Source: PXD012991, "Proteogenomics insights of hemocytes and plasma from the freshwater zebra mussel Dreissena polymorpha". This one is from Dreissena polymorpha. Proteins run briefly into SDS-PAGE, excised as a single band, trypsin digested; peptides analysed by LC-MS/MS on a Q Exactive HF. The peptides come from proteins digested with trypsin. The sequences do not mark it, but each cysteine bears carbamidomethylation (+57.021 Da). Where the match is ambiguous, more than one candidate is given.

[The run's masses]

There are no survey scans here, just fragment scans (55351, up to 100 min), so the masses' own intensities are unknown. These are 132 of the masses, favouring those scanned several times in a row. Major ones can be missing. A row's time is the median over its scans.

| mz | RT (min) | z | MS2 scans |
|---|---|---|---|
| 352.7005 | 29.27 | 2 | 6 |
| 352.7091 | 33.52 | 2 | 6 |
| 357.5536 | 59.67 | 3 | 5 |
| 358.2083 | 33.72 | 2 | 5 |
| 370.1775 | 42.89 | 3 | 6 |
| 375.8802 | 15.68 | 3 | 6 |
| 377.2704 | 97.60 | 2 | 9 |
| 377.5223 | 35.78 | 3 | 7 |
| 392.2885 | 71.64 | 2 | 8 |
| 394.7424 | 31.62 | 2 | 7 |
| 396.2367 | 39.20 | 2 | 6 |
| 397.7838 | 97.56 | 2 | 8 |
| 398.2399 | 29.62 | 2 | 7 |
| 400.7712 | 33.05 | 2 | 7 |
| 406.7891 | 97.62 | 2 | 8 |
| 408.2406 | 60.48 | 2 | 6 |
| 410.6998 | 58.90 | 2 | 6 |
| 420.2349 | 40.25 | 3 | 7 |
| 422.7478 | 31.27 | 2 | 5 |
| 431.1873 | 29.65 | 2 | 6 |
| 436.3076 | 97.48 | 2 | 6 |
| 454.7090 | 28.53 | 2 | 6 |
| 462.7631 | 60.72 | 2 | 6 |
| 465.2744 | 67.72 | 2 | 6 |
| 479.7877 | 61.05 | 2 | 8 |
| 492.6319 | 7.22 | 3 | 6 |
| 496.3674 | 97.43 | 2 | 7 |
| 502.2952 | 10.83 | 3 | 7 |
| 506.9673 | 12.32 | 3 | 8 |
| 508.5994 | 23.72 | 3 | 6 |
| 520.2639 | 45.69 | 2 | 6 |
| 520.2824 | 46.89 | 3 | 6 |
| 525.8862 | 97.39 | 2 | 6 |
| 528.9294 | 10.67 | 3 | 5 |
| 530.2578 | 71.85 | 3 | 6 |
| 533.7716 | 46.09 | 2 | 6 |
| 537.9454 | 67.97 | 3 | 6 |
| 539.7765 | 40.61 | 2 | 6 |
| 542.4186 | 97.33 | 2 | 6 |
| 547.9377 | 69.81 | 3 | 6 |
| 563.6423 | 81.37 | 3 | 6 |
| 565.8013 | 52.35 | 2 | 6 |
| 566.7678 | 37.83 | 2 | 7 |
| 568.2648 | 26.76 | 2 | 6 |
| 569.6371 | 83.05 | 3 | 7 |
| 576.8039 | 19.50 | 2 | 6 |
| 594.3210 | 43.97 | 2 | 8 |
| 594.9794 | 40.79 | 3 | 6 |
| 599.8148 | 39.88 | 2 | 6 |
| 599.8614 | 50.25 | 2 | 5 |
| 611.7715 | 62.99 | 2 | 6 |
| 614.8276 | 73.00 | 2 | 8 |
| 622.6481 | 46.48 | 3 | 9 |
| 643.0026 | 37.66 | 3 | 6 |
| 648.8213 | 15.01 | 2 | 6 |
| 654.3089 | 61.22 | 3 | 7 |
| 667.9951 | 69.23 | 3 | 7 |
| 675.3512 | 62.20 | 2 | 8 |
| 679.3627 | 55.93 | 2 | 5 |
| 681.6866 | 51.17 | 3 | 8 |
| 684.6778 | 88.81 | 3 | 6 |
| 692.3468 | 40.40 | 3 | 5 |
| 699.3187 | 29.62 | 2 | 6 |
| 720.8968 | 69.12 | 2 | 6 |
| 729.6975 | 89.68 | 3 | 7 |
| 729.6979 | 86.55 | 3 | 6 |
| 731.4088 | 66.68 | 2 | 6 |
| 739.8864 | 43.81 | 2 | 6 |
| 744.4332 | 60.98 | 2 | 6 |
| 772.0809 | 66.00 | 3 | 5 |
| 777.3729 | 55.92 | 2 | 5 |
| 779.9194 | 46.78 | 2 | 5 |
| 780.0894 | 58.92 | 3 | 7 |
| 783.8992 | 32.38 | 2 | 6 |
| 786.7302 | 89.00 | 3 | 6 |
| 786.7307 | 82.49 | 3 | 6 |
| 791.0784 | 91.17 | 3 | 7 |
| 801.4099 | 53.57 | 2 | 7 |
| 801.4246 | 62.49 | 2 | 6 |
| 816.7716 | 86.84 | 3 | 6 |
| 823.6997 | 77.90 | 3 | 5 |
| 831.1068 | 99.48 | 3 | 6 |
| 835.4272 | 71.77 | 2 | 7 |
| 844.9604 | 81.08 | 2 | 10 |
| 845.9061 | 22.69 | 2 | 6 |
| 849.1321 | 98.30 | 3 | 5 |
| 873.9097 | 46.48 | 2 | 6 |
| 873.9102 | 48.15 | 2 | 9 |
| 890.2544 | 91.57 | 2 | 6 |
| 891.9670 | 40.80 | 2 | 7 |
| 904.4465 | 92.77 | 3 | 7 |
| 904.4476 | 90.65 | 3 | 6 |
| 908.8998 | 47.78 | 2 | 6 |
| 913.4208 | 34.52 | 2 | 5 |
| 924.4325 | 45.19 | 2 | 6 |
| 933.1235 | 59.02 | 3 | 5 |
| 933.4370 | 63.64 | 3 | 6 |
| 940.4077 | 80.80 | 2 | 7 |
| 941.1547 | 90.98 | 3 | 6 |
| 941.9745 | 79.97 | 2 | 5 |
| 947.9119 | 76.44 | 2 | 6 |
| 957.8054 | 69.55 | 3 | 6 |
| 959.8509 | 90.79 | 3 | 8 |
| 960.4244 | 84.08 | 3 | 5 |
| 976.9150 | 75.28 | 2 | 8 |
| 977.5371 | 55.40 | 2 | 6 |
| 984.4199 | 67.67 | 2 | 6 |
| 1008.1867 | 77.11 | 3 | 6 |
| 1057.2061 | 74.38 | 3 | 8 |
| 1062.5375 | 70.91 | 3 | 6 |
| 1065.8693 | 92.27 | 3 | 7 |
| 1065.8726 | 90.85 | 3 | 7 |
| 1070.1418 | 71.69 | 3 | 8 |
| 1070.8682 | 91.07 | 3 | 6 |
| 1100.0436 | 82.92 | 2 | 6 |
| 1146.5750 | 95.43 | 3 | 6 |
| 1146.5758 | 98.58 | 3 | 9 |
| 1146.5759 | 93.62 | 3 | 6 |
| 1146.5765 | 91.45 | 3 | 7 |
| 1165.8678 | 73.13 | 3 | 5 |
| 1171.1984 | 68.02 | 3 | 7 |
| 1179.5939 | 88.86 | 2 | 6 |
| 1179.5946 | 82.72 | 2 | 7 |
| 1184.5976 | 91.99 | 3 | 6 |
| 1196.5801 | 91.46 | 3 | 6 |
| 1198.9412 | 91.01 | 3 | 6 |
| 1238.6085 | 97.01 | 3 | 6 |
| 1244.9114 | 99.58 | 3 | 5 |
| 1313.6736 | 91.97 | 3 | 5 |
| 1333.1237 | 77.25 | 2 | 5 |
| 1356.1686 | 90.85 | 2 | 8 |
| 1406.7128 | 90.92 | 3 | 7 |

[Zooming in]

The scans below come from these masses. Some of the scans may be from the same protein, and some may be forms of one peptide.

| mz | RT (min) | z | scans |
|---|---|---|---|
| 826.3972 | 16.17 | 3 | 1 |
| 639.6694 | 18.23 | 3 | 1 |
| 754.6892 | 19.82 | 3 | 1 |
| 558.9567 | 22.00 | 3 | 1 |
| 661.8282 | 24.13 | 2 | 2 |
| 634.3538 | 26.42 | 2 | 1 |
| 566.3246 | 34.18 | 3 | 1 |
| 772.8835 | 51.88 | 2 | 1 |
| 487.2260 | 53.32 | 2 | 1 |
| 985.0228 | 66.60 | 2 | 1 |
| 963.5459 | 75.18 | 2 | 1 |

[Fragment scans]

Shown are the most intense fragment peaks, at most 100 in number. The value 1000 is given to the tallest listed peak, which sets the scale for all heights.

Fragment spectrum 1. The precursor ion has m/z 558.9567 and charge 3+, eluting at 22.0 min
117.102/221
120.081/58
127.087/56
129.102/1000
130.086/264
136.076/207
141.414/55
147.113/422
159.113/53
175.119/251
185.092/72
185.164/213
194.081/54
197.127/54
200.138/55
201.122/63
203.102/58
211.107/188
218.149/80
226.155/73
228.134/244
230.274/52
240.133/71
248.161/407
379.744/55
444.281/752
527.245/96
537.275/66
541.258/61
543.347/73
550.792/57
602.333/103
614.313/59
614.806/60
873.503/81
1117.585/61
Best hit: VQTTQDEDSKVPVTK (almost certain, 99%)
Protein: DH domain-containing protein (DPMN_124233, A0A9D4JS03)
Assignments:
- 129.102: y1-H2O+
- 130.086: y1-NH3+
- 147.113: y1+
- 185.092: internal TT-H2O
- 197.127: internal VP
- 200.138: a2+
- 201.122: internal VT
- 203.102: internal TT
- 211.107: b2-NH3+
- 228.134: b2+
- 248.161: y2+
- 379.744: y7++
- 444.281: y4+
- 541.258: b5-NH3+
- 543.347: y5+
- 614.313: y11-H2O++
- 614.806: y11-NH3++
- 873.503: y8+
- 1117.585: y10+

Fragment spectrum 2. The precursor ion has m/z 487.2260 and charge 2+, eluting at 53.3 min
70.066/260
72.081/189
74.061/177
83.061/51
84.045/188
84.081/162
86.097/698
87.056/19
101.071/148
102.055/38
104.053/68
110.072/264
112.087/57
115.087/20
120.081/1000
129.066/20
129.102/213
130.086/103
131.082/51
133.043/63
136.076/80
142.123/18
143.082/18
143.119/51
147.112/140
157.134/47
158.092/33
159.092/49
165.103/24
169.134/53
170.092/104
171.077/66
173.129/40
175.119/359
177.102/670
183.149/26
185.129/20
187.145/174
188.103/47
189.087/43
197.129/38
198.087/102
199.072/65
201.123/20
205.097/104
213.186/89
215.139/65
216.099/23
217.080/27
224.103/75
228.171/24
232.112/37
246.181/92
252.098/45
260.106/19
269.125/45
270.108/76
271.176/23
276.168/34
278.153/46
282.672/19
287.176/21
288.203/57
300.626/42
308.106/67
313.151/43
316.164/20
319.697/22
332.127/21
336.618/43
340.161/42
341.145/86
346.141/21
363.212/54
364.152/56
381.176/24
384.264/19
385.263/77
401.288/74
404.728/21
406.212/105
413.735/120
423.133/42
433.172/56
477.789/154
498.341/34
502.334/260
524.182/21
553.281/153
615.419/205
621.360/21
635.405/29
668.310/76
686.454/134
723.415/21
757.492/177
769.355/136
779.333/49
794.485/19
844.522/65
Best hit: GFTDFCVK (almost certain, 99%)
Protein: Uncharacterized protein (DPMN_087999, A0A9D4QW14)
Assignments:
- 72.081: V immonium
- 74.061: T immonium
- 84.081: K-NH3 immonium
- 120.081: F immonium
- 129.102: y1-H2O+
- 130.086: y1-NH3+
- 133.043: C(cam) immonium
- 147.112: y1+
- 177.102: a2+
- 205.097: b2+
- 228.171: y2-H2O+
- 246.181: y2+
- 278.153: a3+
- 346.141: internal FTD-H2O
- 364.152: internal FTD
- 406.212: y3+
- 423.133: internal DFC
- 524.182: internal TDFC
- 553.281: y4+
- 668.310: y5+
- 769.355: y6+
Another precursor seems to contribute: QSAALTLLR, charge 2, m/z 486.80; its peaks: y1+ 175.119, b2+ 216.099, y2+ 288.203, y3+ 401.288, y4+ 502.334, y5+ 615.419, y6+ 686.454, y7+ 757.492, y8+ 844.522

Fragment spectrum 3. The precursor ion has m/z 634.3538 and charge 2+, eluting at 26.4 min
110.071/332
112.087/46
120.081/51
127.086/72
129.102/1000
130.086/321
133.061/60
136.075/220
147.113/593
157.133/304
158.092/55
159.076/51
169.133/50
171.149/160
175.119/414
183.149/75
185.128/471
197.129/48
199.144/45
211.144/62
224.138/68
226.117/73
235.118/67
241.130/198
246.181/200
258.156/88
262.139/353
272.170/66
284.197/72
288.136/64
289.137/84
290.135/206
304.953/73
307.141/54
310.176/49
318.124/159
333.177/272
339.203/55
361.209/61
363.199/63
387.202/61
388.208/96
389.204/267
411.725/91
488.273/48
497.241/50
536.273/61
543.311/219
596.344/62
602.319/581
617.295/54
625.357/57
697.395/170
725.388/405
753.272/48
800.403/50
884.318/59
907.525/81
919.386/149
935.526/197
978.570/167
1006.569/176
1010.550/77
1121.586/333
Best hit: TRPIQEPLADK (almost certain, 99%)
Protein: DH domain-containing protein (DPMN_124233, A0A9D4JS03)
Assignments:
- 112.087: R-NH3 immonium
- 129.102: y1-H2O+
- 130.086: y1-NH3+
- 147.113: y1+
- 241.130: b2-NH3+
- 258.156: b2+
- 262.139: y2+
- 333.177: y3+
- 339.203: internal PIQ
- 363.199: b6++
- 411.725: b7++
- 543.311: y5+
- 596.344: b5+
- 625.357: prec-H2O++
- 697.395: a6+
- 725.388: b6+
- 800.403: y7+
- 907.525: a8+
- 935.526: b8+
- 978.570: a9+
- 1006.569: b9+
- 1010.550: y9+
- 1121.586: b10+

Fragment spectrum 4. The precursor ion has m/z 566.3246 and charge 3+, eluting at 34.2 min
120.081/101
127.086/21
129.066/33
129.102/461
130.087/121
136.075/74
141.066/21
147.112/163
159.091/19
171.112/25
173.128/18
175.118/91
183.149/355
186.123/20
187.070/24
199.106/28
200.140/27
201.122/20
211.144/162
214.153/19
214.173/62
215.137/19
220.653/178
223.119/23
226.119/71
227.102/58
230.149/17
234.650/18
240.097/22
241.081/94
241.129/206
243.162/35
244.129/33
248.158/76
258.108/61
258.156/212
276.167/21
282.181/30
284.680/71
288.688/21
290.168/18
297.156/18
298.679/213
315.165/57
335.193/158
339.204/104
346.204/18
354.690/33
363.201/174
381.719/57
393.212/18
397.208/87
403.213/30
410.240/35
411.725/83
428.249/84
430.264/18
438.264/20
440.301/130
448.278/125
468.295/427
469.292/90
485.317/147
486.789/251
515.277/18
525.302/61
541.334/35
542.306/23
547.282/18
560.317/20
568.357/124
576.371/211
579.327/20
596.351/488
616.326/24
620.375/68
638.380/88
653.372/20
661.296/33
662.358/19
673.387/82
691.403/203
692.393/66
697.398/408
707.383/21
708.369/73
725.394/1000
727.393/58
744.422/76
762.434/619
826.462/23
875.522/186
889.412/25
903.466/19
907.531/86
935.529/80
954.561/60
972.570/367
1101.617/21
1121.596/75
Against scan 3, the neutral mass is about 429.26 Da heavier. Recurring here: scan 3's b2+, b5+, b6+, b6++, b7++, b8+, b10+ and y1+. Shifted by that mass: scan 3's y2+ to 691.403 (y6+ here), y3+ to 762.434 (y7+ here), y5+ to 972.570 (y9+ here).
Best hit: TRPIQEPLADKLSTK (almost certain, 99%)
Protein: DH domain-containing protein (DPMN_124233, A0A9D4JS03)
Assignments:
- 129.102: y1-H2O+
- 130.087: y1-NH3+
- 147.112: y1+
- 173.128: internal LS-CO
- 183.149: internal PI-CO
- 187.070: internal AD
- 199.106: internal EP-CO
- 201.122: internal LS
- 211.144: internal PI
- 227.102: internal EP
- 230.149: y2-H2O+
- 234.650: b4++
- 240.097: internal QE-H2O
- 241.129: b2-NH3+
- 244.129: internal DK
- 248.158: y2+
- 258.108: internal QE
- 258.156: b2+
- 282.181: internal PLA
- 288.688: y5++
- 290.168: b5-NH3++
- 298.679: b5++
- 315.165: internal ADK
- 335.193: y3+
- 339.204: internal PIQ
- 346.204: y6++
- 354.690: b6-NH3++
- 363.201: b6++
- 381.719: y7++
- 397.208: internal PLAD
- 403.213: b7-NH3++
- 411.725: b7++
- 428.249: internal LADK
- 430.264: y4-H2O+
- 438.264: y8++
- 440.301: a4+
- 448.278: y4+
- 468.295: b4+
- 486.789: y9++
- 525.302: internal PLADK
- 542.306: y10-H2O++
- 560.317: prec-H2O+++
- 568.357: a5+
- 576.371: y5+
- 579.327: b5-NH3+
- 596.351: b5+
- 673.387: y6-H2O+
- 691.403: y6+
- 697.398: a6+
- 707.383: b6-H2O+
- 708.369: b6-NH3+
- 725.394: b6+
- 744.422: y7-H2O+
- 762.434: y7+
- 875.522: y8+
- 907.531: a8+
- 935.529: b8+
- 954.561: y9-H2O+
- 972.570: y9+
- 1101.617: y10+
- 1121.596: b10+

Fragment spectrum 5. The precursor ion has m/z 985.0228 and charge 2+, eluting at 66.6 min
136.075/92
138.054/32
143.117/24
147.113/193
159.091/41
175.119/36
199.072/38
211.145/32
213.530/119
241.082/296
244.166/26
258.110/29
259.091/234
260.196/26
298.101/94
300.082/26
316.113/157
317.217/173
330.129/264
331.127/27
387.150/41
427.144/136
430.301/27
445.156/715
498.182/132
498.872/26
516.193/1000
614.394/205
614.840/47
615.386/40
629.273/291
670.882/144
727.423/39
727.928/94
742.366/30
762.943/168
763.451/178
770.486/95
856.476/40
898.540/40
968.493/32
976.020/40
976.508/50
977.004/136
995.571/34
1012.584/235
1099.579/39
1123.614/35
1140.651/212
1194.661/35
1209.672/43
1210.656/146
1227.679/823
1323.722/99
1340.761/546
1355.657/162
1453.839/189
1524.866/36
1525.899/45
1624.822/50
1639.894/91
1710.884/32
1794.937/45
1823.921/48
Best hit: [Acetyl]-SEADALLSQNQRPSIGLK (almost certain, 99%)
Protein: Uncharacterized protein (DPMN_087999, A0A9D4QW14)
Assignments:
- 147.113: y1+
- 241.082: b2-H2O+
- 258.110: internal ADA
- 259.091: b2+
- 260.196: y2+
- 298.101: internal EAD-H2O
- 316.113: internal EAD
- 317.217: y3+
- 330.129: b3+
- 387.150: internal EADA
- 427.144: b4-H2O+
- 430.301: y4+
- 445.156: b4+
- 498.182: b5-H2O+
- 516.193: b5+
- 614.394: y6+
- 629.273: b6+
- 670.882: y12++
- 727.423: y13++
- 742.366: b7+
- 762.943: y14++
- 763.451: y14++ isotope
- 770.486: y7+
- 898.540: y8+
- 976.020: prec-H2O++
- 976.508: prec-NH3++
- 995.571: y9-NH3+
- 1012.584: y9+
- 1123.614: y10-NH3+
- 1140.651: y10+
- 1209.672: y11-H2O+
- 1210.656: y11-NH3+
- 1227.679: y11+
- 1323.722: y12-NH3+
- 1340.761: y12+
- 1355.657: b12+
- 1453.839: y13+
- 1524.866: y14+
- 1639.894: y15+

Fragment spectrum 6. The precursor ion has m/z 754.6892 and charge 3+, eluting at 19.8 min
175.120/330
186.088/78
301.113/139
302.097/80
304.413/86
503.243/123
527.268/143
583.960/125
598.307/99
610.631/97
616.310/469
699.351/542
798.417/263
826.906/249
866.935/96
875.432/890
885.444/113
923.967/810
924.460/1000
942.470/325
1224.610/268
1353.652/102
Best hit: GGADDPPGGGKEGPQGSVTASGAHR (almost certain, 99%)
Protein: DH domain-containing protein (DPMN_124233, A0A9D4JS03)
Assignments:
- 175.120: y1+
- 186.088: b3+
- 301.113: b4+
- 302.097: internal ADD
- 527.268: y5+
- 598.307: y6+
- 699.351: y7+
- 798.417: y8+
- 826.906: y18++
- 866.935: y19-NH3++
- 875.432: y19++
- 885.444: y9+
- 923.967: y20++
- 924.460: y10-H2O+
- 942.470: y10+
- 1224.610: y13+
- 1353.652: y14+

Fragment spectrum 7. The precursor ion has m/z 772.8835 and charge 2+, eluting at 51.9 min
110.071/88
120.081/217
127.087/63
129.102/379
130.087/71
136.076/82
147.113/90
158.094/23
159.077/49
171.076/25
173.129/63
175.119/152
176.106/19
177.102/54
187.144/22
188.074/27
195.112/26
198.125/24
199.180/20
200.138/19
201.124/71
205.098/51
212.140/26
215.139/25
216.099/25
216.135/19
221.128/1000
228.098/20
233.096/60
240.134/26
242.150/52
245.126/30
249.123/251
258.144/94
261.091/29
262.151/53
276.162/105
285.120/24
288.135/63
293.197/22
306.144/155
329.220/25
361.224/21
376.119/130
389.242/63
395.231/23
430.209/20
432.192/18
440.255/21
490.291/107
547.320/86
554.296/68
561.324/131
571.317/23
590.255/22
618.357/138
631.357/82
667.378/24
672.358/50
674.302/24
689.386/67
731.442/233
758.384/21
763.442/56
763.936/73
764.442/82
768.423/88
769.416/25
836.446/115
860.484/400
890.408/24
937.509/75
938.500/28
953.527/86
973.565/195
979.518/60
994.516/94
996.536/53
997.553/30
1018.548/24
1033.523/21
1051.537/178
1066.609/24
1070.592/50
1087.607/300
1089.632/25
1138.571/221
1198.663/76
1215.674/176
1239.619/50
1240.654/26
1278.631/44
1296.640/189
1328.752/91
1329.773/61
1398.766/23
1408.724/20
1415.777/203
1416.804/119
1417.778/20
Best hit: TFGTSGGTFQATIEK (almost certain, 99%)
Protein: DH domain-containing protein (DPMN_124233, A0A9D4JS03)
Assignments:
- 120.081: F immonium
- 129.102: y1-H2O+
- 130.087: y1-NH3+
- 147.113: y1+
- 216.099: internal GGT
- 221.128: a2+
- 249.123: b2+
- 258.144: y2-H2O+
- 288.135: b3-H2O+
- 306.144: b3+
- 389.242: y3+
- 490.291: y4+
- 561.324: y5+
- 590.255: b7-H2O+
- 672.358: y6-NH3+
- 689.386: y6+
- 836.446: y7+
- 937.509: y8+
- 994.516: y9+
- 1033.523: y10-H2O+
- 1051.537: y10+
- 1138.571: y11+
- 1239.619: y12+
- 1278.631: y13-H2O+
- 1296.640: y13+

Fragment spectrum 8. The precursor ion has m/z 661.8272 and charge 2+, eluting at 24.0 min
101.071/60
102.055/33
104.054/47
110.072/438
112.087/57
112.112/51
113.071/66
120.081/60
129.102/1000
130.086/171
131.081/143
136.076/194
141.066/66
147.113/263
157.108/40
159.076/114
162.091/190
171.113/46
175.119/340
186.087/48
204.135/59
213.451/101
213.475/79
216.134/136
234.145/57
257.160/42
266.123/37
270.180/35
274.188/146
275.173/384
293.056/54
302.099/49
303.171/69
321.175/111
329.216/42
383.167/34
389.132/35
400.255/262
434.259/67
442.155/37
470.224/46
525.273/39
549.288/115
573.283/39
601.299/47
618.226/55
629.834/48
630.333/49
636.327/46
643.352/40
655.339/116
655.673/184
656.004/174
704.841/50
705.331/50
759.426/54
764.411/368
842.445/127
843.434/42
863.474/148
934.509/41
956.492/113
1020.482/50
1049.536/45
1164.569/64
Best hit: GTDDAVSKDLSSK (almost certain, 99%)
Protein: DH domain-containing protein (DPMN_124233, A0A9D4JS03)
Assignments:
- 129.102: y1-H2O+
- 130.086: y1-NH3+
- 131.081: a2+
- 141.066: b2-H2O+
- 147.113: y1+
- 159.076: b2+
- 216.134: y2-H2O+
- 234.145: y2+
- 302.099: internal DDA
- 303.171: y3-H2O+
- 321.175: y3+
- 389.132: b4+
- 434.259: y4+
- 442.155: b5-H2O+
- 525.273: y10++
- 549.288: y5+
- 764.411: y7+
- 863.474: y8+
- 934.509: y9+
- 1049.536: y10+
- 1164.569: y11+

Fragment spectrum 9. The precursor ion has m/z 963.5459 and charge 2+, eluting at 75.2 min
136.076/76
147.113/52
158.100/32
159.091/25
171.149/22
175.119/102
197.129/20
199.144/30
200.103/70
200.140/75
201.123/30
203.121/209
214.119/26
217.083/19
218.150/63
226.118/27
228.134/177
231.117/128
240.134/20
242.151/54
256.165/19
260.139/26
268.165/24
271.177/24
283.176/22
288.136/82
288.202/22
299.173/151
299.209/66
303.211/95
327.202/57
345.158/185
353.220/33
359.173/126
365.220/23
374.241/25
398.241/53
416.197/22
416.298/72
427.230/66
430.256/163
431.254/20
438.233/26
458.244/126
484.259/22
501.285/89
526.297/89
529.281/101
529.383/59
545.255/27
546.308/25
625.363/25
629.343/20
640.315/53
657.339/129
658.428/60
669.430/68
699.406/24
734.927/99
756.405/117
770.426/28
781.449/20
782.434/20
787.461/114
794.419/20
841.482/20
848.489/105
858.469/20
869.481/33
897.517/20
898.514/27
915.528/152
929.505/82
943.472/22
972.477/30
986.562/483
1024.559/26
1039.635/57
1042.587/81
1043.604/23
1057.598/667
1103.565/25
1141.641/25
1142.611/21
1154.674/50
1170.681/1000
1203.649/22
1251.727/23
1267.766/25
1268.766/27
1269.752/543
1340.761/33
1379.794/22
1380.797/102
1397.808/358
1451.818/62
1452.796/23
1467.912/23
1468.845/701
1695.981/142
Best hit: TDIQSLLDIKEPVVGVAK with an M+1 precursor (about even, 45%)
Protein: DH domain-containing protein (DPMN_124233, A0A9D4JS03), if the peptide is right
Assignments:
- 147.113: y1+
- 200.140: y2-H2O+
- 201.123: y2-NH3+
- 217.083: b2+
- 218.150: y2+
- 299.209: y3-H2O+
- 374.241: y4+
- 545.255: b5+
- 669.430: y7+
- 781.449: y8-NH3+
- 1039.635: y10+
- 1154.674: y11+
- 1267.766: y12+
- 1268.766: y12+ isotope
- 1452.796: b13+

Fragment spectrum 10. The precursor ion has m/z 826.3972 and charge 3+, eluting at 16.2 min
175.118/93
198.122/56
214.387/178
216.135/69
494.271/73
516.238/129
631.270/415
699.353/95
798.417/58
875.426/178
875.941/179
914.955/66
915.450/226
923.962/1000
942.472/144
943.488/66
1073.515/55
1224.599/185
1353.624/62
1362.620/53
Compared with scan 6, this peptide measures about 215.12 Da heavier. Shared peaks include scan 6's y1+, y7+, y8+, y10+, y13+, y14+, y19++ and y20++. Moved by the same mass: scan 6's b4+ to 516.238 (b6+ here).
Best hit: SKGGADDPPGGGKEGPQGSVTASGAHR (highly likely, 90%)
Protein: DH domain-containing protein (DPMN_124233, A0A9D4JS03)
Assignments:
- 175.118: y1+
- 198.122: b2-H2O+
- 216.135: b2+
- 494.271: internal PPGGGK
- 516.238: b6+
- 631.270: b7+
- 699.353: y7+
- 798.417: y8+
- 875.426: y19++
- 914.955: y20-H2O++
- 915.450: y20-NH3++
- 923.962: y20++
- 942.472: y10+
- 1224.599: y13+
- 1353.624: y14+

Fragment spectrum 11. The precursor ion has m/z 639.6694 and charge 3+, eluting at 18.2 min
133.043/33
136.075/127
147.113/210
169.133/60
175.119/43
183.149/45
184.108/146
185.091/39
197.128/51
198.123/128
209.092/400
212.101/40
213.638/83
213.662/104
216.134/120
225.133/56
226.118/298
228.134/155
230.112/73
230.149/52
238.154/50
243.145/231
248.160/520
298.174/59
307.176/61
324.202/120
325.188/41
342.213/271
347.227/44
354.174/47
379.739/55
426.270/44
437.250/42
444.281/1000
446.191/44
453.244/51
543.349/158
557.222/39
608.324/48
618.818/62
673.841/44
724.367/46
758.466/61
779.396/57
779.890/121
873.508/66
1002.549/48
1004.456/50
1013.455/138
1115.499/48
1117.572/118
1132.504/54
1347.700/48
Compared with scan 1, this peptide measures about 242.14 Da heavier. Shared peaks include that scan's y1+, y2+, y4+, y5+, y7++, y8+ and y10+.
Best hit: NKVQTTQDEDSKVPVTK (almost certain, 99%)
Protein: DH domain-containing protein (DPMN_124233, A0A9D4JS03)
Assignments:
- 147.113: y1+
- 169.133: internal VP-CO
- 197.128: internal VP
- 198.123: internal SK-H2O
- 212.101: internal QT-H2O
- 213.638: y4-H2O++
- 216.134: internal SK
- 225.133: b2-H2O+
- 226.118: b2-NH3+
- 228.134: internal VQ
- 230.112: internal QT
- 230.149: y2-H2O+
- 243.145: b2+
- 248.160: y2+
- 298.174: internal PVT
- 324.202: b3-H2O+
- 325.188: b3-NH3+
- 342.213: b3+
- 347.227: y3+
- 379.739: y7++
- 426.270: y4-H2O+
- 437.250: y8++
- 444.281: y4+
- 446.191: internal TTQD
- 453.244: b4-NH3+
- 543.349: y5+
- 673.841: y12++
- 724.367: y13++
- 779.396: y14-H2O++
- 779.890: y14-NH3++
- 873.508: y8+
- 1002.549: y9+
- 1117.572: y10+

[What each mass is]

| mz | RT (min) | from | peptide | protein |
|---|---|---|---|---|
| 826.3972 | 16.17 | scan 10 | SKGGADDPPGGGKEGPQGSVTASGAHR | DH domain-containing protein (A0A9D4JS03) |
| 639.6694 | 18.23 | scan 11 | NKVQTTQDEDSKVPVTK | DH domain-containing protein (A0A9D4JS03) |
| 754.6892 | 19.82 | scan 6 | GGADDPPGGGKEGPQGSVTASGAHR | DH domain-containing protein (A0A9D4JS03) |
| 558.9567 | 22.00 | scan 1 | VQTTQDEDSKVPVTK | DH domain-containing protein (A0A9D4JS03) |
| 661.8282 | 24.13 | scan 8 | GTDDAVSKDLSSK | DH domain-containing protein (A0A9D4JS03) |
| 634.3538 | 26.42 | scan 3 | TRPIQEPLADK | DH domain-containing protein (A0A9D4JS03) |
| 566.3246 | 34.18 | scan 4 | TRPIQEPLADKLSTK | DH domain-containing protein (A0A9D4JS03) |
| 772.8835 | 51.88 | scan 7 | TFGTSGGTFQATIEK | DH domain-containing protein (A0A9D4JS03) |
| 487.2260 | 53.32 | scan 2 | GFTDFCVK | Uncharacterized protein (A0A9D4QW14) |
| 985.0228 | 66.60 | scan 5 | [Acetyl]-SEADALLSQNQRPSIGLK | Uncharacterized protein (A0A9D4QW14) |
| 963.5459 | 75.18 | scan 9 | TDIQSLLDIKEPVVGVAK with an M+1 precursor (only a guess) | DH domain-containing protein (A0A9D4JS03), if the peptide is right |

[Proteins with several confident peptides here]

- Scans 1, 3, 4, 6, 7, 8, 10 and 11: 8 peptides of DH domain-containing protein (DPMN_124233, A0A9D4JS03). These scans cover residues 11-37, 169-200, 216-230 and 259-271 of its 1390 residues. Scan 9 may belong here too.
- Scans 2 and 5: 2 peptides of Uncharacterized protein (DPMN_087999, A0A9D4QW14). These scans cover residues 2-19 and 88-95 of its 112 residues.